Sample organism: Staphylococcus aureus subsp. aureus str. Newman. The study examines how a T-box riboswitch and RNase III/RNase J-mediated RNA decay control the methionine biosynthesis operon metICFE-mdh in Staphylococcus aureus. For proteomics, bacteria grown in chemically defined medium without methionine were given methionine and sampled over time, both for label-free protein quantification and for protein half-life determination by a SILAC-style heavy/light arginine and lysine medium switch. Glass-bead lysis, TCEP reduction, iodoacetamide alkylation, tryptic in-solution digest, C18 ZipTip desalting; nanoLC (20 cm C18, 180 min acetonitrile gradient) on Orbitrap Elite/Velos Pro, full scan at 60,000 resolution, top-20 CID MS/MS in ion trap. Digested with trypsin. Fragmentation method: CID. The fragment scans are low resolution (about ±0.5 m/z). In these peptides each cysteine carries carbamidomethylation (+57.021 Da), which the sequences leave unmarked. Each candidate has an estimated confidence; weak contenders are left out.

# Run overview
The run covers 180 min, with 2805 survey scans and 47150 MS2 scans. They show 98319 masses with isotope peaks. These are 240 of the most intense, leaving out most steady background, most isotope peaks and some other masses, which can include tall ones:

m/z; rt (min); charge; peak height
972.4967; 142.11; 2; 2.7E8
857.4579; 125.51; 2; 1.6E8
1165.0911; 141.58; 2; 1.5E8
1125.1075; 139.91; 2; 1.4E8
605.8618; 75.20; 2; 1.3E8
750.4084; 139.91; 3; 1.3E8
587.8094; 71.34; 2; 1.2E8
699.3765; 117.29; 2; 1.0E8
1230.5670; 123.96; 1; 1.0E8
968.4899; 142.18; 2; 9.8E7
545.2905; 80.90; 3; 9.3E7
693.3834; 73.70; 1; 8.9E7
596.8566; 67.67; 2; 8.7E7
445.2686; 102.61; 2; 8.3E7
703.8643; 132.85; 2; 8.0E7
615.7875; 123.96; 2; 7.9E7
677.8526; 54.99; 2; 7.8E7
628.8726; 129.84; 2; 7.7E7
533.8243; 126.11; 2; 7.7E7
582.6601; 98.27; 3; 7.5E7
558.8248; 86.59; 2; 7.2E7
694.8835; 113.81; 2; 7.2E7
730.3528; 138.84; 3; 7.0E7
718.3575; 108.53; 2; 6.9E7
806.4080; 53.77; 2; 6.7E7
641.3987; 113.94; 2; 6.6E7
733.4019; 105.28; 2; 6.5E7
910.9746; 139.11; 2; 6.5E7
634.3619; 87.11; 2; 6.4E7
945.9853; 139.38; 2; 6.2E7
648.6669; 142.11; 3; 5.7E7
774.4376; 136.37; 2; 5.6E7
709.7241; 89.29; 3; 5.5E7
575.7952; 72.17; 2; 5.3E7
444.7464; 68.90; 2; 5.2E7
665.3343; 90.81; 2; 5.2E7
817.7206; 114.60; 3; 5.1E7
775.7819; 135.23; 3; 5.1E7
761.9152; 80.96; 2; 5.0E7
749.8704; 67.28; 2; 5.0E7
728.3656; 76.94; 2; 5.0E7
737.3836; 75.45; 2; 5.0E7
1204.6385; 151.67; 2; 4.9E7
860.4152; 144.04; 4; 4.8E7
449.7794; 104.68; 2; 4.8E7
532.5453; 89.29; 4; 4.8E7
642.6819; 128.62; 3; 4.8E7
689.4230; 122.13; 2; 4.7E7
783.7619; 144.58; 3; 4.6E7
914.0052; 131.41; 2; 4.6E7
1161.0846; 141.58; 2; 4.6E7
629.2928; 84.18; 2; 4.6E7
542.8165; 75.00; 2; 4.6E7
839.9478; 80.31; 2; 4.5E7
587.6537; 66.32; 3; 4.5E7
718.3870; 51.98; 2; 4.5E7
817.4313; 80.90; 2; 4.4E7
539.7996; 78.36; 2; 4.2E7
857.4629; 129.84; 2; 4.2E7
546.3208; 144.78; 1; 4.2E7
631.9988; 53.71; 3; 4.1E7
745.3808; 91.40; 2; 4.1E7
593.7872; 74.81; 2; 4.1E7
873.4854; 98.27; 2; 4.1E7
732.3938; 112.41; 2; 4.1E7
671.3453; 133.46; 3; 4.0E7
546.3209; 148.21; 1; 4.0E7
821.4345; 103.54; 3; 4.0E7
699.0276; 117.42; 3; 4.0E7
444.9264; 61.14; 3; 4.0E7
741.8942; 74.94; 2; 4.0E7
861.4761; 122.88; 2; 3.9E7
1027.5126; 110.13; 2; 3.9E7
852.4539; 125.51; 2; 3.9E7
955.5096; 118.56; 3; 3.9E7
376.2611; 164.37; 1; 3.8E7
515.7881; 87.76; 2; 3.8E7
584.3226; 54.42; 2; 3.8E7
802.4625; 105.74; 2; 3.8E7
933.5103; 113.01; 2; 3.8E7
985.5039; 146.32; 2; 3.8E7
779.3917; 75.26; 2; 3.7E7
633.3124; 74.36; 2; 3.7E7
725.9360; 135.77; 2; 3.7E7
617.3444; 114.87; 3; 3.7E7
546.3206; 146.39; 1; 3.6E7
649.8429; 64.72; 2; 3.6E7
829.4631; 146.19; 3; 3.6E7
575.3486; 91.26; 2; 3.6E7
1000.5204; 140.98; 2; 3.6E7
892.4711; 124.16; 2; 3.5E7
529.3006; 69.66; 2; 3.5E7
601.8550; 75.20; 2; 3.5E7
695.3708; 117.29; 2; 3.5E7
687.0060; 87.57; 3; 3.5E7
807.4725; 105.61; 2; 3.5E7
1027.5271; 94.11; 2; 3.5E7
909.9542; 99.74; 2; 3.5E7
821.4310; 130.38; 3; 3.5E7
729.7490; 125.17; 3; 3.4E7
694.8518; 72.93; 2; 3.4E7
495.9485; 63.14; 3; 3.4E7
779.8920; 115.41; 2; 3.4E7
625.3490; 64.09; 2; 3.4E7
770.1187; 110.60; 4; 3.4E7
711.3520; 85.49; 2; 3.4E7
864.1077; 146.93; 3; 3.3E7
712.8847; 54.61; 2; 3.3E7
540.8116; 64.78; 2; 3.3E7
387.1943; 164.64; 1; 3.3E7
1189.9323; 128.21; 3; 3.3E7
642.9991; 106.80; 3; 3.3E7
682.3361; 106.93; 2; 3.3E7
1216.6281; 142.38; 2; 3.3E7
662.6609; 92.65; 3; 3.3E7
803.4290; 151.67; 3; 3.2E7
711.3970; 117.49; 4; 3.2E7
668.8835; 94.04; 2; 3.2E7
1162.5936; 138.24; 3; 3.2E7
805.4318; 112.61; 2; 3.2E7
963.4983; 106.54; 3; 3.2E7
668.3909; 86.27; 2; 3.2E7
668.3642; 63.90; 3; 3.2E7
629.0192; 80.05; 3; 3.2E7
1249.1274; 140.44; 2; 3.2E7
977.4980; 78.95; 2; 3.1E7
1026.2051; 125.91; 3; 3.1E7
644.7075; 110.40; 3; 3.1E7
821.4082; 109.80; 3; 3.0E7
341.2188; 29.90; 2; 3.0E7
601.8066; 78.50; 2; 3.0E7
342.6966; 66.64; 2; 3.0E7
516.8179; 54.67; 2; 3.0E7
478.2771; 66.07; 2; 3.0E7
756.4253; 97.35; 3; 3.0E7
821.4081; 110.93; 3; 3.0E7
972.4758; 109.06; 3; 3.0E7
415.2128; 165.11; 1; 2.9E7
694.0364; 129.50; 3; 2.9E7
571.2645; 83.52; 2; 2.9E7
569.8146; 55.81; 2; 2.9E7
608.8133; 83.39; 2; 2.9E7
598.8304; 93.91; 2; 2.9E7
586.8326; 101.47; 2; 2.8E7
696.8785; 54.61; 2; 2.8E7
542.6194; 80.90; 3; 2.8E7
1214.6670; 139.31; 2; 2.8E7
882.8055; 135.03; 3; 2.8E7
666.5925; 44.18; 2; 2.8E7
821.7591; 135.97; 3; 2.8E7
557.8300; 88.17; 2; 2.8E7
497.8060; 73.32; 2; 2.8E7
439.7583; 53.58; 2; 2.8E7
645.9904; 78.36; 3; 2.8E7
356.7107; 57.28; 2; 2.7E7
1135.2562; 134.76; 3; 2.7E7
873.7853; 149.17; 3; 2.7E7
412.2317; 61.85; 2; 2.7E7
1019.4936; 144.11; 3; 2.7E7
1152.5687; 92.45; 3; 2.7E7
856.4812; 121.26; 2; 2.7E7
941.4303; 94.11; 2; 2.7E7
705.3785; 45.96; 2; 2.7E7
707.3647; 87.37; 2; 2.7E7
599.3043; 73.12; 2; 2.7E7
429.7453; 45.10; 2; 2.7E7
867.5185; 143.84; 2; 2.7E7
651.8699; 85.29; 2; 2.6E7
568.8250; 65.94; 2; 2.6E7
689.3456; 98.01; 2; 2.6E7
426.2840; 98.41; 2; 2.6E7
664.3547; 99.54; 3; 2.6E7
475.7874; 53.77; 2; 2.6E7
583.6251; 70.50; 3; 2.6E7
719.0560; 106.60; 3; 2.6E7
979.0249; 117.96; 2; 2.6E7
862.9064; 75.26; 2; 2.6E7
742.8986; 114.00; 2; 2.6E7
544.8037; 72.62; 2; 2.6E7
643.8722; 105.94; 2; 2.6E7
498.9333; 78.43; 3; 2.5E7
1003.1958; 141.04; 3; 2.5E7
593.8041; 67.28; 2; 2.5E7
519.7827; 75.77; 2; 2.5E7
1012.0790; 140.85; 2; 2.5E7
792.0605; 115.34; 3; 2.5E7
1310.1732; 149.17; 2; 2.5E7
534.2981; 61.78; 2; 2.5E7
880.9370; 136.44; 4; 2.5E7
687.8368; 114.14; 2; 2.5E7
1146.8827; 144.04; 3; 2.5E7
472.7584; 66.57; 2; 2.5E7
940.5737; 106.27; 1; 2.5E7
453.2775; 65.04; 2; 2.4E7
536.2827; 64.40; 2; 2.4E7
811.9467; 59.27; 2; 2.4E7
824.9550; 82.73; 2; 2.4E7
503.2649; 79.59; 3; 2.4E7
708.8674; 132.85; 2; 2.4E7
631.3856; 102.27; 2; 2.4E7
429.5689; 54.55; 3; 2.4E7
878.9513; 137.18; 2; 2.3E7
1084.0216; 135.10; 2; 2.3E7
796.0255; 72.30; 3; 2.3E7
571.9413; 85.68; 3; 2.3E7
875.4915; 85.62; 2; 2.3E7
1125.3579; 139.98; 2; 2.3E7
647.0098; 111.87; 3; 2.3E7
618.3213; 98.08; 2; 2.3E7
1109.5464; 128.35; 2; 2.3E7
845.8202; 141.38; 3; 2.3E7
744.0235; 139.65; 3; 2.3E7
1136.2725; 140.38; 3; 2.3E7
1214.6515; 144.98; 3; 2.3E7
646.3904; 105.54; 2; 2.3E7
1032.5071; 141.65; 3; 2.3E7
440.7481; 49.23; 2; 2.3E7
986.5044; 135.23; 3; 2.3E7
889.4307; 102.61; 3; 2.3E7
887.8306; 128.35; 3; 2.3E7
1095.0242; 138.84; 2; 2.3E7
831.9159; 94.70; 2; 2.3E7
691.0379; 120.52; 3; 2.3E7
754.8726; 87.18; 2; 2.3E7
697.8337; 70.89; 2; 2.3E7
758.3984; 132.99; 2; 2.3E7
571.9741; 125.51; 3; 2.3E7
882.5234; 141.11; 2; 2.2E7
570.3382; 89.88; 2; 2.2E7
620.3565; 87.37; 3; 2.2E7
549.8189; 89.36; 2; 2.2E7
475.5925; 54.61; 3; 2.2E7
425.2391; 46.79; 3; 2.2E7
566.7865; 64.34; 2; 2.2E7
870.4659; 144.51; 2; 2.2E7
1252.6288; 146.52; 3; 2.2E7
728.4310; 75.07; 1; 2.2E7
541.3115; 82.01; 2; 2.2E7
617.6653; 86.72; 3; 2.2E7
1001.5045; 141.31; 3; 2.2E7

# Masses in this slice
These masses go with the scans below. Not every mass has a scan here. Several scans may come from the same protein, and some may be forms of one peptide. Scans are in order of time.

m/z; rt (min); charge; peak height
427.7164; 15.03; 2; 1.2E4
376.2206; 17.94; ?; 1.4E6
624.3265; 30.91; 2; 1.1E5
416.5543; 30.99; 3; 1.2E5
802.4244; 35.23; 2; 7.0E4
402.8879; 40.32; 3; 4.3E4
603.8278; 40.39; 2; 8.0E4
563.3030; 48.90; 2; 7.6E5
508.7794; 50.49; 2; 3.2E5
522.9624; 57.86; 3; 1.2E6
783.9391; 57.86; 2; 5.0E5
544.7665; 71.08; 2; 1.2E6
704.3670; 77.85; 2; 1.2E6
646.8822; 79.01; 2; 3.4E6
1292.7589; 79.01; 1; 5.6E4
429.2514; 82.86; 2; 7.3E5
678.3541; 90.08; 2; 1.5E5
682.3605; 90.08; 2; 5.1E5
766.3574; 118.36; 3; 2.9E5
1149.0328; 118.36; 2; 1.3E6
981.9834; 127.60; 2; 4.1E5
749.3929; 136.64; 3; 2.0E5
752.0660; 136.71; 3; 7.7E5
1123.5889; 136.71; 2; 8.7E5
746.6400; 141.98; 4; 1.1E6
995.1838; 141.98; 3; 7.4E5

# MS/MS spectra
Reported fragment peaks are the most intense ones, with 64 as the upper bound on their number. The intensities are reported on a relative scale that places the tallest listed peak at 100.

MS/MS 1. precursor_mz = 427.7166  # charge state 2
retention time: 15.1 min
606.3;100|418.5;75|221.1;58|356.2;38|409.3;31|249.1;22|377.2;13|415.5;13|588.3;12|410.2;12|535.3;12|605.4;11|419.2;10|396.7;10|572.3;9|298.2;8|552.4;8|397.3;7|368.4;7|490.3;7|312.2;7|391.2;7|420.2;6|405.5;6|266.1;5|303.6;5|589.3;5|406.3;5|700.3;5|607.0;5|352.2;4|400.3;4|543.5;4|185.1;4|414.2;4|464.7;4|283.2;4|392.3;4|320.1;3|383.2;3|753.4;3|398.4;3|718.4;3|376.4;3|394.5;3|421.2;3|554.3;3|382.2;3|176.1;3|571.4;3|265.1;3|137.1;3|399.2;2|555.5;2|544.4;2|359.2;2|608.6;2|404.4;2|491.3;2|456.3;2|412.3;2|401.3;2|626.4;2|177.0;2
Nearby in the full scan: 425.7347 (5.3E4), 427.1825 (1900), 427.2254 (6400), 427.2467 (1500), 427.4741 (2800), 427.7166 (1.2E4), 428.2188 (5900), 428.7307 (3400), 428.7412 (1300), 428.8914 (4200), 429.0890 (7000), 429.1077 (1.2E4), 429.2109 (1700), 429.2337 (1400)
Top candidate: TFADHQK(+8), 99%
Protein: DEAD-box ATP-dependent RNA helicase CshA (cshA, Q99SH6)
Assigned peaks: 283.2 [y2], 420.2 [y3], 535.3 [y4], 606.3 [y5], 753.4 [y6], 377.2 [y6(2+)], 249.1 [b2], 320.1 [b3], 572.3 [b5], 700.3 [b6], 137.1 [y1-H2O], 266.1 [y2-NH3], 588.3 [y5-H2O], 554.3 [b5-H2O], 221.1 [a2], 418.5 [precursor-H2O(2+)]

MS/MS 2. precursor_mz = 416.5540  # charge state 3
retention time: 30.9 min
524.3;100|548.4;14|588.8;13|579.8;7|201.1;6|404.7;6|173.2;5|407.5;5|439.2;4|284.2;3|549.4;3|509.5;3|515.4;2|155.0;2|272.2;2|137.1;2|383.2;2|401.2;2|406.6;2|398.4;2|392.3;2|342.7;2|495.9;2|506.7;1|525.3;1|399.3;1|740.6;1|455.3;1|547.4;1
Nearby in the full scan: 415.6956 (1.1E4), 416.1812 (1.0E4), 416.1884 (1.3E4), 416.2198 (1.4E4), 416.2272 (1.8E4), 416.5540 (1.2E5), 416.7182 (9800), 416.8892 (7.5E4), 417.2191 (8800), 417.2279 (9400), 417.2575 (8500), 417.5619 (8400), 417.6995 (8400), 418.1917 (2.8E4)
Top candidate: AEGLHGDITQAK(+8), 99%
Protein: DEAD-box ATP-dependent RNA helicase CshA (cshA, Q99SH6)
Assigned peaks: 155.0 [y1], 524.3 [y10(2+)], 588.8 [y11(2+)], 201.1 [b2], 515.4 [y10-H2O(2+)], 579.8 [y11-H2O(2+)], 173.2 [a2]

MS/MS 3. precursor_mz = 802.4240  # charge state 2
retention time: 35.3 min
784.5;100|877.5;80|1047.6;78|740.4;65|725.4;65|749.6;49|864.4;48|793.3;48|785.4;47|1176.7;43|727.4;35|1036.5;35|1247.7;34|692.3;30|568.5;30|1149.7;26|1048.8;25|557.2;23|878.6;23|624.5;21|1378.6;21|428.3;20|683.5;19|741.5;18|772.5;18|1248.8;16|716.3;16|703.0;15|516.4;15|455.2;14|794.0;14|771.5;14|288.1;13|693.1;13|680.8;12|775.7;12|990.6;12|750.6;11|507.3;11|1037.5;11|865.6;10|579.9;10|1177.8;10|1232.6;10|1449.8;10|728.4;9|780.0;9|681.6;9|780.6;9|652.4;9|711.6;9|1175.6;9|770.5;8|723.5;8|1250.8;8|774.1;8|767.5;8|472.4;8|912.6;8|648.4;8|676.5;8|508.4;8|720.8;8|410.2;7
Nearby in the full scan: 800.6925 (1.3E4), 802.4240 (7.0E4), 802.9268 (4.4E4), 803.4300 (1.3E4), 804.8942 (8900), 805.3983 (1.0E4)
Top candidate: GYK(+8)AEGLHGDITQAK(+8), 99%
Protein: DEAD-box ATP-dependent RNA helicase CshA (cshA, Q99SH6)
Assigned peaks: 455.2 [y4], 568.5 [y5], 683.5 [y6], 740.4 [y7], 877.5 [y8], 990.6 [y9], 1047.6 [y10], 1176.7 [y11], 1247.7 [y12], 624.5 [y12(2+)], 692.3 [y13(2+)], 774.1 [y14(2+)], 428.3 [b4], 557.2 [b5], 727.4 [b7], 864.4 [b8], 1036.5 [b10], 1149.7 [b11], 1250.8 [b12], 1378.6 [b13], 1449.8 [b14], 725.4 [b14(2+)], 579.9 [y11-H2O(2+)], 410.2 [b4-H2O], 1232.6 [b12-H2O], 793.3 [precursor-H2O(2+)], 728.4 [b7+i], 741.5 [y7+i], 878.6 [y8+i], 1037.5 [b10+i], 1048.8 [y10+i], 1177.8 [y11+i], 1248.8 [y12+i]

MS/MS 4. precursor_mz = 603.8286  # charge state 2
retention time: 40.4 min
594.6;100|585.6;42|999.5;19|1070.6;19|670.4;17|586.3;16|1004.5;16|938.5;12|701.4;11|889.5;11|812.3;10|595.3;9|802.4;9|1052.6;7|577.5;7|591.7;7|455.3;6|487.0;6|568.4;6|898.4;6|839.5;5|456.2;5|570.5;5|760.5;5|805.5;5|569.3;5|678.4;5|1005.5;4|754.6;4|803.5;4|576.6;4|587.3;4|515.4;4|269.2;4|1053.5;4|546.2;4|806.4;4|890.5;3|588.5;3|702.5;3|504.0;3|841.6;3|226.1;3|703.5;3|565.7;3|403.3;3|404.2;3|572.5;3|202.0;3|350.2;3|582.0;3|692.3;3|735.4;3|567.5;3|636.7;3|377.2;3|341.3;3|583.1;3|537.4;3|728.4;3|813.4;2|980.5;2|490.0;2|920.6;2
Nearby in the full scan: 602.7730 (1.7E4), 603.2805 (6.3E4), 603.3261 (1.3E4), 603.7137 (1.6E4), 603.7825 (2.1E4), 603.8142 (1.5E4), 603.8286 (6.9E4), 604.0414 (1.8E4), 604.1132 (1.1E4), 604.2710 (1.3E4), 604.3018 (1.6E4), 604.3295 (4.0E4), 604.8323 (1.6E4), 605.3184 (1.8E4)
Top candidate: K(+8)ATGYYFVNK(+8), 99%
Protein: Staphylococcal tandem lipoprotein (lpl9nm, A0A0H3K710)
Assigned peaks: 269.2 [y2], 515.4 [y4], 678.4 [y5], 898.4 [y7], 999.5 [y8], 1070.6 [y9], 692.3 [b6], 839.5 [b7], 938.5 [b8], 350.2 [y3-H2O], 920.6 [b8-H2O], 594.6 [precursor-H2O(2+)]

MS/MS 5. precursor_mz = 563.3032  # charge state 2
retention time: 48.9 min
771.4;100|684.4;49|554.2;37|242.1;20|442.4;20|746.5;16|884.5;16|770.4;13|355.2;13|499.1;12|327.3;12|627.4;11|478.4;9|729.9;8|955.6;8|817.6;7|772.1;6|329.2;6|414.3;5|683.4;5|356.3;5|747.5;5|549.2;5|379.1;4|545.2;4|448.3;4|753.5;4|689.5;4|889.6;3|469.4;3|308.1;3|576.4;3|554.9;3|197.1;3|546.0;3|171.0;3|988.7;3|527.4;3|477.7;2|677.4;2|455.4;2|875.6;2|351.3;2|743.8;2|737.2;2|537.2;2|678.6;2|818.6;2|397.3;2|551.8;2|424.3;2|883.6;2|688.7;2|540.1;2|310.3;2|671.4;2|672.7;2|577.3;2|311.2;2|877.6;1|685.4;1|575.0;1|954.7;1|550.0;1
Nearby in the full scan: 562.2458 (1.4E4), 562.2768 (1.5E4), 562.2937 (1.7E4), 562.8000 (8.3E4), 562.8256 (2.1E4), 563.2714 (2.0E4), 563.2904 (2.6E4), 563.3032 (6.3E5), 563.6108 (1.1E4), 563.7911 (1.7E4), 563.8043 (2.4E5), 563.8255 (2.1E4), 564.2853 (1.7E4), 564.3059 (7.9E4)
Top candidate: GLAISGGDVGGSK(+8), 99%
Protein: Aerobic glycerol-3-phosphate dehydrogenase (glpD, Q99UH2)
Assigned peaks: 356.3 [y4], 455.4 [y5], 627.4 [y7], 684.4 [y8], 771.4 [y9], 955.6 [y11], 478.4 [y11(2+)], 355.2 [b4], 442.4 [b5], 671.4 [b8], 770.4 [b9], 327.3 [a4], 414.3 [a5], 242.1 [y2 or b3], 884.5 [y10 or b11], 554.2 [precursor-H2O(2+)], 685.4 [y8+i]

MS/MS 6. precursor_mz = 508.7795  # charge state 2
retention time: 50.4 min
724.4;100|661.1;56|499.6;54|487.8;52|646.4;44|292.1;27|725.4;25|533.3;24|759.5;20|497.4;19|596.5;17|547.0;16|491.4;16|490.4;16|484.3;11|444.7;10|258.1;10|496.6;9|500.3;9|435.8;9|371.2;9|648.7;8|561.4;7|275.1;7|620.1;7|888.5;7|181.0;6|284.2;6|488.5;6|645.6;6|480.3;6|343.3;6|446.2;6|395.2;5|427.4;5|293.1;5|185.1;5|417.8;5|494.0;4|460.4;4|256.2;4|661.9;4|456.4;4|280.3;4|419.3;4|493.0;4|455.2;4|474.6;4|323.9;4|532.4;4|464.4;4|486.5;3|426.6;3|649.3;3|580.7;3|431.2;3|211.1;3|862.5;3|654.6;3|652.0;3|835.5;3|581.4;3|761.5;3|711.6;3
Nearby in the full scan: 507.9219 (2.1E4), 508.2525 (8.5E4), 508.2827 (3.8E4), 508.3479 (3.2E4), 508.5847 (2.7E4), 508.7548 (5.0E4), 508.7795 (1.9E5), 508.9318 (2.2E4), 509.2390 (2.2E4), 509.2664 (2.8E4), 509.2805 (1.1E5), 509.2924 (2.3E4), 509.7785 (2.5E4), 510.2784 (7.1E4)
Top candidate: GAEIINYTK(+8), 99%
Protein: Aerobic glycerol-3-phosphate dehydrogenase (glpD, Q99UH2)
Assigned peaks: 256.2 [y2], 419.3 [y3], 533.3 [y4], 646.4 [y5], 759.5 [y6], 888.5 [y7], 444.7 [y7(2+)], 480.3 [y8(2+)], 258.1 [b3], 371.2 [b4], 484.3 [b5], 761.5 [b7], 862.5 [b8], 435.8 [y7-H2O(2+)], 343.3 [a4], 499.6 [precursor-H2O(2+)]

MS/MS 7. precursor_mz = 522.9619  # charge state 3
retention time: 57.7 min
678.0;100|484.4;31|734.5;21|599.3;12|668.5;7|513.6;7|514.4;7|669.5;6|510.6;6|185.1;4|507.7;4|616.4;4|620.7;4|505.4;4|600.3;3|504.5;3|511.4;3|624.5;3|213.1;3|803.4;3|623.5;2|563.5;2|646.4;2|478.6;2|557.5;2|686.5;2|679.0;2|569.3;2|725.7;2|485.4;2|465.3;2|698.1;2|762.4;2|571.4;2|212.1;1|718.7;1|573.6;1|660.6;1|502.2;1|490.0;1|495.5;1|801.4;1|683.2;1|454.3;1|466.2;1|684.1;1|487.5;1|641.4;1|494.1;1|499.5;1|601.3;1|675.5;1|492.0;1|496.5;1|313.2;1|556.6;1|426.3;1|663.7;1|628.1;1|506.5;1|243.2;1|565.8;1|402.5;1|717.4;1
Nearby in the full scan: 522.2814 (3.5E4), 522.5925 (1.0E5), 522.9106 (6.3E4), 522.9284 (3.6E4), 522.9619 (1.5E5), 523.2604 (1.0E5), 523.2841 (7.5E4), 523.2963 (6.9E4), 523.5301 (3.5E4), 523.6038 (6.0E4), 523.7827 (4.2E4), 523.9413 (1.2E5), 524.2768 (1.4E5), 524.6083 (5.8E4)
Top candidate: VIDK(+8)LTNENYTIK(+8), 80%
Protein: Aerobic glycerol-3-phosphate dehydrogenase (glpD, Q99UH2), if the peptide is right
Assigned peaks: 646.4 [y5], 678.0 [y11(2+)], 734.5 [y12(2+)], 213.1 [b2]

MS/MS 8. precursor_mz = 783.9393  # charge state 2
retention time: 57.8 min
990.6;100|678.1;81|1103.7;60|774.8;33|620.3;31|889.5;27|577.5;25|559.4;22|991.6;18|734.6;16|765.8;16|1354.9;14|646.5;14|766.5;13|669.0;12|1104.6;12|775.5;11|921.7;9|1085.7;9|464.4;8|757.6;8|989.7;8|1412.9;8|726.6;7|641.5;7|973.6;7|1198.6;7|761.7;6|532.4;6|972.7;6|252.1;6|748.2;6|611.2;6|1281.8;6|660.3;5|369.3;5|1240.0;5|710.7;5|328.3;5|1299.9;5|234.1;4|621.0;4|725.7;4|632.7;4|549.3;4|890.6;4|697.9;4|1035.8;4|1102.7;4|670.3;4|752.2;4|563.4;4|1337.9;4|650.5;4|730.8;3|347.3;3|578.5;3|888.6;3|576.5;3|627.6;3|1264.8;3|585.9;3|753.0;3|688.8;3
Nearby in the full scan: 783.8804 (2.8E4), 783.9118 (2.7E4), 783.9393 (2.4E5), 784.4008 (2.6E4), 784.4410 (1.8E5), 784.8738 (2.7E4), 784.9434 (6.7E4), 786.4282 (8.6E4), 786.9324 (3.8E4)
Top candidate: VIDK(+8)LTNENYTIK(+8), 99%
Protein: Aerobic glycerol-3-phosphate dehydrogenase (glpD, Q99UH2)
Assigned peaks: 369.3 [y3], 532.4 [y4], 646.5 [y5], 889.5 [y7], 990.6 [y8], 1103.7 [y9], 1240.0 [y10], 620.3 [y10(2+)], 1354.9 [y11], 678.1 [y11(2+)], 734.6 [y12(2+)], 328.3 [b3], 464.4 [b4], 577.5 [b5], 921.7 [b8], 1035.8 [b9], 1198.6 [b10], 1299.9 [b11], 1412.9 [b12], 972.7 [y8-H2O], 973.6 [y8-NH3], 1085.7 [y9-H2O], 1337.9 [y11-NH3], 669.0 [y11-H2O(2+)], 559.4 [b5-H2O], 1281.8 [b11-H2O], 774.8 [precursor-H2O(2+)], 578.5 [b5+i], 890.6 [y7+i], 991.6 [y8+i], 1104.6 [y9+i]

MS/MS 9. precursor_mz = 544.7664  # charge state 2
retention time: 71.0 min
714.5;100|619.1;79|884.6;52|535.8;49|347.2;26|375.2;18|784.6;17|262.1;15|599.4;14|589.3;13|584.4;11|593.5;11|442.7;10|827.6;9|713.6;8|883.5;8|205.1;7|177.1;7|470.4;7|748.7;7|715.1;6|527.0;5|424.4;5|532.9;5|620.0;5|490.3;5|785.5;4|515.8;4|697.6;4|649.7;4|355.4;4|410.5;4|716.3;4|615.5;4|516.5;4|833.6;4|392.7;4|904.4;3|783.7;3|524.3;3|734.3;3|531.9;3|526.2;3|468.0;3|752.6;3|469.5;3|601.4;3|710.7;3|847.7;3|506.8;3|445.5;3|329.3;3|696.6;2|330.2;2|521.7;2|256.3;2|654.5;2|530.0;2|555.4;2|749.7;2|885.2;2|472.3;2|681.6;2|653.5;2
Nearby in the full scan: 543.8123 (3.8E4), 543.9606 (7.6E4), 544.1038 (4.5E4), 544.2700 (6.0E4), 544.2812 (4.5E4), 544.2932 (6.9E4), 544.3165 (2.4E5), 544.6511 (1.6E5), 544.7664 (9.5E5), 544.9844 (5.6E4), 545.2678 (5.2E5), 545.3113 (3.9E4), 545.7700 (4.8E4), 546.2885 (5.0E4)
Top candidate: GFGIDEDVAR(+10), 99%
Protein: Aerobic glycerol-3-phosphate dehydrogenase (glpD, Q99UH2)
Assigned peaks: 256.3 [y2], 355.4 [y3], 470.4 [y4], 599.4 [y5], 714.5 [y6], 827.6 [y7], 884.6 [y8], 442.7 [y8(2+)], 205.1 [b2], 262.1 [b3], 375.2 [b4], 490.3 [b5], 619.1 [b6], 734.3 [b7], 833.6 [b8], 904.4 [b9], 472.3 [b5-H2O], 601.4 [b6-H2O], 177.1 [a2], 347.2 [a4], 535.8 [precursor-H2O(2+)], 620.0 [b6+i]

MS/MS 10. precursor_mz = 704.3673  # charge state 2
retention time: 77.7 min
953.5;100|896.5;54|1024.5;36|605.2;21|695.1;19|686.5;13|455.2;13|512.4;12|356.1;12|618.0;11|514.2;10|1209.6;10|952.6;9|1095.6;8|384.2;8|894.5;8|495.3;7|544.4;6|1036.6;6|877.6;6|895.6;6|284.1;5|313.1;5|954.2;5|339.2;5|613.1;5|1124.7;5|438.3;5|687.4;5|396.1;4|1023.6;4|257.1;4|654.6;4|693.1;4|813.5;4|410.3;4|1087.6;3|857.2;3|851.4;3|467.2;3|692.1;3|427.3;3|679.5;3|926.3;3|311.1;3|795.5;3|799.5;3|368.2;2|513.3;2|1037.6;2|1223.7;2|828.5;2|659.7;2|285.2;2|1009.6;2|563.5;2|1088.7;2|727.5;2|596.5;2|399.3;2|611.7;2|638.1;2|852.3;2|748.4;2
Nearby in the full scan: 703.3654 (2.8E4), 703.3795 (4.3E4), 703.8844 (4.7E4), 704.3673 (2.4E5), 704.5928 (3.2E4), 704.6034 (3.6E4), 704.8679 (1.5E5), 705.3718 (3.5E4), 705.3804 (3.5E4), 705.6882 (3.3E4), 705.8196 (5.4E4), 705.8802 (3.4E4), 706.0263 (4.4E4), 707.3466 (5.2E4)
Top candidate: VVNAAGPWVDDVR(+10), 99%
Protein: Aerobic glycerol-3-phosphate dehydrogenase (glpD, Q99UH2)
Assigned peaks: 284.1 [y2], 399.3 [y3], 514.2 [y4], 799.5 [y6], 896.5 [y7], 953.5 [y8], 1024.5 [y9], 1095.6 [y10], 1209.6 [y11], 605.2 [y11(2+)], 313.1 [b3], 384.2 [b4], 455.2 [b5], 512.4 [b6], 795.5 [b8], 894.5 [b9], 1009.6 [b10], 1124.7 [b11], 1223.7 [b12], 438.3 [b5-NH3], 495.3 [b6-NH3], 877.6 [b9-NH3], 356.1 [a4], 427.3 [a5], 695.1 [precursor-H2O(2+)], 513.3 [b6+i]

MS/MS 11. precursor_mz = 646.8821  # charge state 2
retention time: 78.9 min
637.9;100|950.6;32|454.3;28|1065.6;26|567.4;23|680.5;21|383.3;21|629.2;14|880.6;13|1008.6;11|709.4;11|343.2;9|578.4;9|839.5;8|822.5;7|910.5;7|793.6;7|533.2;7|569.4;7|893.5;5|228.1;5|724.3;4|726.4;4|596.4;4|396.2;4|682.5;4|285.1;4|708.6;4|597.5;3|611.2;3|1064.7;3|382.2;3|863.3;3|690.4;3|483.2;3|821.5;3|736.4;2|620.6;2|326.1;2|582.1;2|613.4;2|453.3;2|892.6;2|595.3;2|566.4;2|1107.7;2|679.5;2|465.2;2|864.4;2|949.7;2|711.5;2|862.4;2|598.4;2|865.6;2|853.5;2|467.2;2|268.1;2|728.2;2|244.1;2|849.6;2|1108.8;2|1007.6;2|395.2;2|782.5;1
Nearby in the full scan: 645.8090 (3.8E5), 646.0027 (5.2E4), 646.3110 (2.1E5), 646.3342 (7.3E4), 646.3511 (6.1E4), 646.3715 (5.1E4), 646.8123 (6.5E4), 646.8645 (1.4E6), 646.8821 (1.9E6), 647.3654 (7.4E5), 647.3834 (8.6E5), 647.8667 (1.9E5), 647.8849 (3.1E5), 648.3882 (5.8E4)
Top candidate: QGVQSLILAPTR(+10), 98%
Protein: DEAD-box ATP-dependent RNA helicase CshA (cshA, Q99SH6)
Assigned peaks: 383.3 [y3], 454.3 [y4], 567.4 [y5], 680.5 [y6], 793.6 [y7], 880.6 [y8], 1008.6 [y9], 1107.7 [y10], 285.1 [b3], 613.4 [b6], 726.4 [b7], 839.5 [b8], 910.5 [b9], 1007.6 [b10], 395.2 [b4-H2O], 396.2 [b4-NH3], 483.2 [b5-NH3], 595.3 [b6-H2O], 596.4 [b6-NH3], 709.4 [b7-NH3], 821.5 [b8-H2O], 822.5 [b8-NH3], 892.6 [b9-H2O], 893.5 [b9-NH3], 637.9 [precursor-H2O(2+)]

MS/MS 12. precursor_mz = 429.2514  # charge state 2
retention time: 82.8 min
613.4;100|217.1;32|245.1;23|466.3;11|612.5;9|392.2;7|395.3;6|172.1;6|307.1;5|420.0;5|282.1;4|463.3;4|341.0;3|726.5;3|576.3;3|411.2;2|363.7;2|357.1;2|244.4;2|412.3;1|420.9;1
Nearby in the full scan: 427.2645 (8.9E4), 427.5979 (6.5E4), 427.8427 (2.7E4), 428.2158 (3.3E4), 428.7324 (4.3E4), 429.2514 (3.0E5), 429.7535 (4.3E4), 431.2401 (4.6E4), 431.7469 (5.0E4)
Top candidate: MIFAIPR(+10), 99%
Protein: Aerobic glycerol-3-phosphate dehydrogenase (glpD, Q99UH2)
Assigned peaks: 282.1 [y2], 395.3 [y3], 466.3 [y4], 613.4 [y5], 307.1 [y5(2+)], 726.5 [y6], 245.1 [b2], 392.2 [b3], 463.3 [b4], 576.3 [b5], 217.1 [a2]

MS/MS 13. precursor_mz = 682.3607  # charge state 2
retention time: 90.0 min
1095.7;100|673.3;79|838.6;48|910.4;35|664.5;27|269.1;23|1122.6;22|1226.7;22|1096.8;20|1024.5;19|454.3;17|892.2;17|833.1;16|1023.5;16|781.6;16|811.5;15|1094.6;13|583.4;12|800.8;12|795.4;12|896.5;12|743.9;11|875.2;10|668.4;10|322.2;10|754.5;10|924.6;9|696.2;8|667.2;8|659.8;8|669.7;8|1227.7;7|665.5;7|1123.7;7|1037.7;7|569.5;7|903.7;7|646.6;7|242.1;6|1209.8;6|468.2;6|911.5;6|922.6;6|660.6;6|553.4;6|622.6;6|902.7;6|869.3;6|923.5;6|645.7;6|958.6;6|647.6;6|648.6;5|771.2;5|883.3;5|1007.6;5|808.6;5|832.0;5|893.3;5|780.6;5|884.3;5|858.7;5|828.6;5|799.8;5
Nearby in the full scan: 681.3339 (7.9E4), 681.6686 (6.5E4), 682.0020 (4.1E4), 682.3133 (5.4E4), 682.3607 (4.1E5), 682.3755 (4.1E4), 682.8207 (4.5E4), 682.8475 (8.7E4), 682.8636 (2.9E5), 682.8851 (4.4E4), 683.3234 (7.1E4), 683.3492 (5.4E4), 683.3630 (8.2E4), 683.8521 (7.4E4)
Top candidate: HMAQDIVDLVSK(+8), 99%
Protein: Aerobic glycerol-3-phosphate dehydrogenase (glpD, Q99UH2)
Assigned peaks: 242.1 [y2], 454.3 [y4], 569.5 [y5], 668.4 [y6], 781.6 [y7], 896.5 [y8], 1024.5 [y9], 1095.7 [y10], 1226.7 [y11], 269.1 [b2], 468.2 [b4], 583.4 [b5], 696.2 [b6], 795.4 [b7], 910.4 [b8], 1023.5 [b9], 1122.6 [b10], 1007.6 [y9-NH3], 322.2 [b3-H2O], 1094.6 [a10], 673.3 [precursor-H2O(2+)], 911.5 [b8+i], 1096.8 [y10+i], 1123.7 [b10+i], 1227.7 [y11+i]

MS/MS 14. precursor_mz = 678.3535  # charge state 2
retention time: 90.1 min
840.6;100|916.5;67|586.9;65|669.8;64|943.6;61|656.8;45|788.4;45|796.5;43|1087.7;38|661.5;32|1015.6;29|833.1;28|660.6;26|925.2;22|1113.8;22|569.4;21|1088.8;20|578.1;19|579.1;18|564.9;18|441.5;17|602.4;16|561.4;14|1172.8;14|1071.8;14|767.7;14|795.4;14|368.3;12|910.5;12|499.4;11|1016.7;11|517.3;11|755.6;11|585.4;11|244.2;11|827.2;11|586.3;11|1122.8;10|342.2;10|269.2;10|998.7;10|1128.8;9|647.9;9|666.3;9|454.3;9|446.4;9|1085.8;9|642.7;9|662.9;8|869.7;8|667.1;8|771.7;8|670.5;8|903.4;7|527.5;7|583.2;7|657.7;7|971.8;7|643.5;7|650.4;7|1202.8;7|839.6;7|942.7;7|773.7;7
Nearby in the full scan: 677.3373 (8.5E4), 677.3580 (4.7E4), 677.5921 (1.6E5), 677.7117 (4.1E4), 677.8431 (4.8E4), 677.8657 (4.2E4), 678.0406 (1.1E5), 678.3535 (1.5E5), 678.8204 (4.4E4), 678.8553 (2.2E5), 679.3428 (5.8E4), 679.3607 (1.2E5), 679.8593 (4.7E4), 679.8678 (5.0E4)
Relative to scan 13, the neutral mass is about 8.01 Da lighter. Shared peaks include that scan's b2, b5, b7, b8 and b10. Moved by the same mass: scan 13's y4 to 446.4, y5 to 561.4, y6 to 660.6, y7 to 773.7, y10 to 1087.7.
Top candidate: HMAQDIVDLVSK, 99%
Protein: Aerobic glycerol-3-phosphate dehydrogenase (glpD, Q99UH2)
Assigned peaks: 446.4 [y4], 561.4 [y5], 660.6 [y6], 773.7 [y7], 1087.7 [y10], 269.2 [b2], 583.2 [b5], 795.4 [b7], 910.5 [b8], 1122.8 [b10], 755.6 [y7-H2O], 998.7 [y9-H2O], 669.8 [precursor-H2O(2+)], 1088.8 [y10+i]

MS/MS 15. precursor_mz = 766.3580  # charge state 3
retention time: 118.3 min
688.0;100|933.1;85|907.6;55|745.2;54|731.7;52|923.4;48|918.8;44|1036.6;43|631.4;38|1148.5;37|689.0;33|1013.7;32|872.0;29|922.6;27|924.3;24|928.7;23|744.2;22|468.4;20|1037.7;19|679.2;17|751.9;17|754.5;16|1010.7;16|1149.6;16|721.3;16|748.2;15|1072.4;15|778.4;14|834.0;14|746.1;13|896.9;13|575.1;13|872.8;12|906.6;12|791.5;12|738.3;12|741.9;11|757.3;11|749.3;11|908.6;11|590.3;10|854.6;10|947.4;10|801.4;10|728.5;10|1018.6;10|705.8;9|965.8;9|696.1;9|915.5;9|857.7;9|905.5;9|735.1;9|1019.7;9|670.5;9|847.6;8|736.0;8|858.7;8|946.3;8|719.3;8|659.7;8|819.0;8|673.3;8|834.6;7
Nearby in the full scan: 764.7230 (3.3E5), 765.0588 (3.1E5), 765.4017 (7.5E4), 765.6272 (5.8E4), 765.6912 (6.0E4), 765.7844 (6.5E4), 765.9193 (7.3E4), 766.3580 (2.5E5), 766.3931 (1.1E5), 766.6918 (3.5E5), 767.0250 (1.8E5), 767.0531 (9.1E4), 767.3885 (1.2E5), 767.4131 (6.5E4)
Top candidate: TMNNEMSDPQIEEFYTIVK(+8), 99%
Protein: DEAD-box ATP-dependent RNA helicase CshA (cshA, Q99SH6)
Assigned peaks: 468.4 [y4], 778.4 [y6], 907.6 [y7], 1036.6 [y8], 688.0 [y11(2+)], 745.2 [y12(2+)], 854.6 [y14(2+)], 918.8 [y15(2+)], 590.3 [b5], 721.3 [b6], 923.4 [b8], 1148.5 [b10], 696.1 [b12(2+)], 834.0 [b14(2+)], 915.5 [b15(2+)], 1018.6 [y8-H2O], 906.6 [b15-H2O(2+)], 1013.7 [b17-H2O(2+)], 631.4 [y5 or b11(2+)], 908.6 [y7+i], 924.3 [b8+i], 1037.7 [y8+i]

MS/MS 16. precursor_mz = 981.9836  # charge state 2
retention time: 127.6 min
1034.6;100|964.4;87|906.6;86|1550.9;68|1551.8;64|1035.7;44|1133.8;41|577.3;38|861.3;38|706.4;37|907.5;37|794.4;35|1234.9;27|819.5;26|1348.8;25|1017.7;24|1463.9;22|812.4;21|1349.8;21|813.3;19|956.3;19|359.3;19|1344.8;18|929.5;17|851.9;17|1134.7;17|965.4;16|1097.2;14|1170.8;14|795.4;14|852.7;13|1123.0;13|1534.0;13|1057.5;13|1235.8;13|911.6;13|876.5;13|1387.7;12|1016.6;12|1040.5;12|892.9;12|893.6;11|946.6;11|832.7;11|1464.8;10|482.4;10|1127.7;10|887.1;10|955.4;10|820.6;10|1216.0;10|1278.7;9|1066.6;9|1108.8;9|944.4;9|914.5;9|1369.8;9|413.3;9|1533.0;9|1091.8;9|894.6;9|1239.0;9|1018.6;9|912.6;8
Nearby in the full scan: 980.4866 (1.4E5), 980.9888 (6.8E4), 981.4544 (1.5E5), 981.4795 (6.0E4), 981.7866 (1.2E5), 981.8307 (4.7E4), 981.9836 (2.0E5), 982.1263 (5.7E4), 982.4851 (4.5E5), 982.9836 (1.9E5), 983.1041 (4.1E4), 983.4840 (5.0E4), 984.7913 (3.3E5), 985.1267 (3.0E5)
Top candidate: ELGISDNTVQSLESMGFK(+8), 99%
Protein: DEAD-box ATP-dependent RNA helicase CshA (cshA, Q99SH6)
Assigned peaks: 359.3 [y3], 577.3 [y5], 706.4 [y6], 819.5 [y7], 906.6 [y8], 1034.6 [y9], 1133.8 [y10], 1234.9 [y11], 1348.8 [y12], 1463.9 [y13], 1550.9 [y14], 832.7 [y15(2+)], 861.3 [y16(2+)], 413.3 [b4], 929.5 [b9], 1057.5 [b10], 1016.6 [y9-H2O], 1017.7 [y9-NH3], 482.4 [b5-H2O], 812.4 [b8-H2O], 911.6 [b9-H2O], 1127.7 [b11-NH3], 1369.8 [b13-NH3], 820.6 [y7+i], 907.5 [y8+i], 1018.6 [y9-NH3+i], 1035.7 [y9+i], 1134.7 [y10+i], 1235.8 [y11+i], 1349.8 [y12+i], 1464.8 [y13+i], 1551.8 [y14+i]

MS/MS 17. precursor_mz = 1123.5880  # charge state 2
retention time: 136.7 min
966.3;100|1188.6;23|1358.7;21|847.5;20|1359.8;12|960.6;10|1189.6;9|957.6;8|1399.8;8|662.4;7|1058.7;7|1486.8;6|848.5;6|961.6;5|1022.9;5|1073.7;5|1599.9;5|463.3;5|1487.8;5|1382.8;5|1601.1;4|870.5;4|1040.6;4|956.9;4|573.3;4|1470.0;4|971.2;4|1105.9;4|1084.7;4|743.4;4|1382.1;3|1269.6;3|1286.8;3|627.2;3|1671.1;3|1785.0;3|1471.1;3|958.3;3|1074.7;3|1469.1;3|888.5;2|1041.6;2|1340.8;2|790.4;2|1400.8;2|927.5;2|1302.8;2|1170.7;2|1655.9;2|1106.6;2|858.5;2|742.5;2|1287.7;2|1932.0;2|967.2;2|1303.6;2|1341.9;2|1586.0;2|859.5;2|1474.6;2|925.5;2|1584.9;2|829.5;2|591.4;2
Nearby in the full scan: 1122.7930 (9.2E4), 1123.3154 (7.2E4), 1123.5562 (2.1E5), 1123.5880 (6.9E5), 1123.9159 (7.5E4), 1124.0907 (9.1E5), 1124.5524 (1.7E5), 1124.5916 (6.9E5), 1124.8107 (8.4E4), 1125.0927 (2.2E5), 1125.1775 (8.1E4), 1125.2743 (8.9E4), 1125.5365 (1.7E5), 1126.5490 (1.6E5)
Top candidate: DSIPYALQGIDILGQAQTGTGK, 99%
Protein: DEAD-box ATP-dependent RNA helicase CshA (cshA, Q99SH6)
Assigned peaks: 463.3 [y5], 591.4 [y6], 662.4 [y7], 790.4 [y8], 847.5 [y9], 960.6 [y10], 1073.7 [y11], 1188.6 [y12], 1358.7 [y14], 1486.8 [y15], 1599.9 [y16], 1671.1 [y17], 966.3 [y19(2+)], 888.5 [b8], 1058.7 [b10], 1286.8 [b12], 1399.8 [b13], 1584.9 [b15], 1655.9 [b16], 573.3 [y6-H2O], 829.5 [y9-H2O], 1170.7 [y12-H2O], 1340.8 [y14-H2O], 742.5 [b7-H2O], 870.5 [b8-H2O], 927.5 [b9-H2O], 1040.6 [b10-H2O], 1269.6 [b12-NH3], 1382.8 [b13-NH3], 848.5 [y9+i], 961.6 [y10+i], 1074.7 [y11+i], 1189.6 [y12+i], 1287.7 [b12+i], 1359.8 [y14+i], 1400.8 [b13+i], 1487.8 [y15+i], 1586.0 [b15+i], 1601.1 [y16+i]

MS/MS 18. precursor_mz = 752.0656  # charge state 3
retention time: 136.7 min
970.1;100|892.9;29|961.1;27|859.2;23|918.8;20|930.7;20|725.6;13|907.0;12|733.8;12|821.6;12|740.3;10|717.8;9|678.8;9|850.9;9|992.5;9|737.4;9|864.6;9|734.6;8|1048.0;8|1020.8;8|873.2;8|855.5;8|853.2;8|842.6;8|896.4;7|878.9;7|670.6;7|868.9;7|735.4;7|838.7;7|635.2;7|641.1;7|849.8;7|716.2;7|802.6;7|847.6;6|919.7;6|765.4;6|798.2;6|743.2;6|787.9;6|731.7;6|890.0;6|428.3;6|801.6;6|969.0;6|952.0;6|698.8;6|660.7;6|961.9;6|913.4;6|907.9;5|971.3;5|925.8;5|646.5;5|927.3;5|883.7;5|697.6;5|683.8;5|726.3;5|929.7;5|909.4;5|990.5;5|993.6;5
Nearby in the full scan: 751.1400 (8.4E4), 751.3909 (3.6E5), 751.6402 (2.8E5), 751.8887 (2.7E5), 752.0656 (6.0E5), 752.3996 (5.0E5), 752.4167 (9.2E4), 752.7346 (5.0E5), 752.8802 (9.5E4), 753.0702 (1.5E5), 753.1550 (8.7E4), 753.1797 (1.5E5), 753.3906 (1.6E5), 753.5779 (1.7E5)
Top candidate: DSIPYALQGIDILGQAQTGTGK(+8), 35%
Protein: DEAD-box ATP-dependent RNA helicase CshA (cshA, Q99SH6), if the peptide is right
Assigned peaks: 855.5 [y9], 683.8 [y14(2+)], 970.1 [y19(2+)], 892.9 [b17(2+)], 961.1 [y19-H2O(2+)]

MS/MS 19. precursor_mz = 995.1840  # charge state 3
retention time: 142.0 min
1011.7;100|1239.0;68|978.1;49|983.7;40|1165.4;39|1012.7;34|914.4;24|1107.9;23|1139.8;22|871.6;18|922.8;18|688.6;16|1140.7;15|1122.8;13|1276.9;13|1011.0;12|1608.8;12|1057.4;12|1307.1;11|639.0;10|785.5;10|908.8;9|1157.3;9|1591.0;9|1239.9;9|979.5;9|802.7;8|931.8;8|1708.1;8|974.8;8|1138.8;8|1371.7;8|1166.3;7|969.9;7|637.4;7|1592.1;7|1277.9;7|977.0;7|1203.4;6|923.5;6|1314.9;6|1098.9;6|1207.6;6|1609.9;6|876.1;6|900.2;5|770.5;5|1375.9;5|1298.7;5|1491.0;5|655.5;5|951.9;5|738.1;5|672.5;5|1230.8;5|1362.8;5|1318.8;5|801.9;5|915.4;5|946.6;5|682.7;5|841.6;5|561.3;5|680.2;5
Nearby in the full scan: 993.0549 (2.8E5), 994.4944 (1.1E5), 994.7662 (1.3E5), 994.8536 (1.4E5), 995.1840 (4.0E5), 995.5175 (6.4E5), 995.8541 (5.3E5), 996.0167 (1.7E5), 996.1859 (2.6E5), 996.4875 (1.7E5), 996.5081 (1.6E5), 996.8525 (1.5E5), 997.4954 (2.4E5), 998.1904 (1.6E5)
Top candidate: ELEK(+8)FDTFTNFLDVHQPELAIVFGR(+10), 99%
Protein: DEAD-box ATP-dependent RNA helicase CshA (cshA, Q99SH6)
Assigned peaks: 672.5 [y6], 785.5 [y7], 1011.7 [y9], 1139.8 [y10], 1276.9 [y11], 639.0 [y11(2+)], 1375.9 [y12], 688.6 [y12(2+)], 1491.0 [y13], 802.7 [y14(2+)], 876.1 [y15(2+)], 983.7 [y17(2+)], 1057.4 [y18(2+)], 1107.9 [y19(2+)], 1165.4 [y20(2+)], 1239.0 [y21(2+)], 1307.1 [y22(2+)], 770.5 [b6], 871.6 [b7], 1608.8 [b13], 1708.1 [b14], 922.8 [b15(2+)], 1122.8 [y10-NH3], 974.8 [y17-H2O(2+)], 1098.9 [y19-H2O(2+)], 637.4 [b5-H2O], 1591.0 [b13-H2O], 978.1 [b16-H2O(2+)], 1012.7 [y9+i], 1140.7 [y10+i], 1277.9 [y11+i], 1592.1 [b13-H2O+i], 1609.9 [b13+i]

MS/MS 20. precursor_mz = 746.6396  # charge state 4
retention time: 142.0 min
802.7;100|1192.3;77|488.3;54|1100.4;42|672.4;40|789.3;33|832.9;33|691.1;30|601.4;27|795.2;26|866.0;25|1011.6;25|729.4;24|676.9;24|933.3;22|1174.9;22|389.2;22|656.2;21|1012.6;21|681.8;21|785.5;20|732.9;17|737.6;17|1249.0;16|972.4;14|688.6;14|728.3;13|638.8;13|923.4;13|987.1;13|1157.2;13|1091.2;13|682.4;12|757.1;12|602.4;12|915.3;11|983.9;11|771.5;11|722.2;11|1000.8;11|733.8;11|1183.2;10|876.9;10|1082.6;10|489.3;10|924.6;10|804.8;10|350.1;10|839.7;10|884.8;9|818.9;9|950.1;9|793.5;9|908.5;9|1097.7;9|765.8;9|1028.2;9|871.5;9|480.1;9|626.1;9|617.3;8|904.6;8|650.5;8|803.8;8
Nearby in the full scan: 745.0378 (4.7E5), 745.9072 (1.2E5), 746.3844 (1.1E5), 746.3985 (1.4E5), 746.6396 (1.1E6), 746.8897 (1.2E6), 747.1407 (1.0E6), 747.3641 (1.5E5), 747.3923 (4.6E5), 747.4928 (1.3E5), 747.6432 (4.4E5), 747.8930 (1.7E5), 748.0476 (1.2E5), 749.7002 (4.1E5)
Same neutral mass as scan 19, at another charge and at about the same time. Recurring here: that scan's y6, y7, y9, y12(2+) and y14(2+).
Top candidate: ELEK(+8)FDTFTNFLDVHQPELAIVFGR(+10), 99%
Protein: DEAD-box ATP-dependent RNA helicase CshA (cshA, Q99SH6)
Assigned peaks: 389.2 [y3], 488.3 [y4], 601.4 [y5], 672.4 [y6], 785.5 [y7], 1011.6 [y9], 688.6 [y12(2+)], 802.7 [y14(2+)], 933.3 [y16(2+)], 617.3 [b10(2+)], 987.1 [b16(2+)], 1100.4 [b18(2+)], 1192.3 [b20(2+)], 1249.0 [b21(2+)], 832.9 [b21(3+)], 1091.2 [b18-H2O(2+)], 1183.2 [b20-H2O(2+)], 691.1 [b11(2+) or b17(3+)], 871.5 [b7 or y22(3+)], 489.3 [y4+i], 602.4 [y5+i]

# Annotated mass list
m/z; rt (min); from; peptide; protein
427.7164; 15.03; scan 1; TFADHQK(+8); cshA
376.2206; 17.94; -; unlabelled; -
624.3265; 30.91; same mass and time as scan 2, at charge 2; AEGLHGDITQAK(+8); cshA
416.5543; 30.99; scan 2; AEGLHGDITQAK(+8); cshA
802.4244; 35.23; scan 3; GYK(+8)AEGLHGDITQAK(+8); cshA
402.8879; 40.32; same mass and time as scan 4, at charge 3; K(+8)ATGYYFVNK(+8); lpl9nm
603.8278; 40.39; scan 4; K(+8)ATGYYFVNK(+8); lpl9nm
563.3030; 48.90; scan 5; GLAISGGDVGGSK(+8); glpD
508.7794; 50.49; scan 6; GAEIINYTK(+8); glpD
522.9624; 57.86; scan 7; VIDK(+8)LTNENYTIK(+8) (uncertain); glpD, if the peptide is right
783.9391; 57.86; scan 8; VIDK(+8)LTNENYTIK(+8); glpD
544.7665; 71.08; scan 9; GFGIDEDVAR(+10); glpD
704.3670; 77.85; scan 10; VVNAAGPWVDDVR(+10); glpD
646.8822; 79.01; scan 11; QGVQSLILAPTR(+10); cshA
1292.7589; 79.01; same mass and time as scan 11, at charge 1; QGVQSLILAPTR(+10); cshA
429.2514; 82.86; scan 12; MIFAIPR(+10); glpD
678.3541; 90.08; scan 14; HMAQDIVDLVSK; glpD
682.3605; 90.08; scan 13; HMAQDIVDLVSK(+8); glpD
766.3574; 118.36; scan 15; TMNNEMSDPQIEEFYTIVK(+8); cshA
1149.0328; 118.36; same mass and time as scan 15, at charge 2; TMNNEMSDPQIEEFYTIVK(+8); cshA
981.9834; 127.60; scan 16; ELGISDNTVQSLESMGFK(+8); cshA
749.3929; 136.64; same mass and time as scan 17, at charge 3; DSIPYALQGIDILGQAQTGTGK; cshA
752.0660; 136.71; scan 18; DSIPYALQGIDILGQAQTGTGK(+8) (only a guess); cshA, if the peptide is right
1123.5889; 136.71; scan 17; DSIPYALQGIDILGQAQTGTGK; cshA
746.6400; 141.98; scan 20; ELEK(+8)FDTFTNFLDVHQPELAIVFGR(+10); cshA
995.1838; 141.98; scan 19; ELEK(+8)FDTFTNFLDVHQPELAIVFGR(+10); cshA

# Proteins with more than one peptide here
- Scans 1, 2, 3, 11, 15, 16, 17, 19 and 20: 8 peptides of DEAD-box ATP-dependent RNA helicase CshA (cshA, Q99SH6). These scans cover residues 6-23, 31-52, 68-79, 205-248, 264-278 and 500-506 of its 506 residues. Scan 18 may belong here too.
- Scans 5, 6, 8, 9, 10, 12, 13 and 14: 7 peptides of Aerobic glycerol-3-phosphate dehydrogenase (glpD, Q99UH2). These scans cover residues 185-193, 210-222, 226-238, 280-286, 381-392, 409-421 and 436-445 of its 557 residues. Scan 7 may belong here too.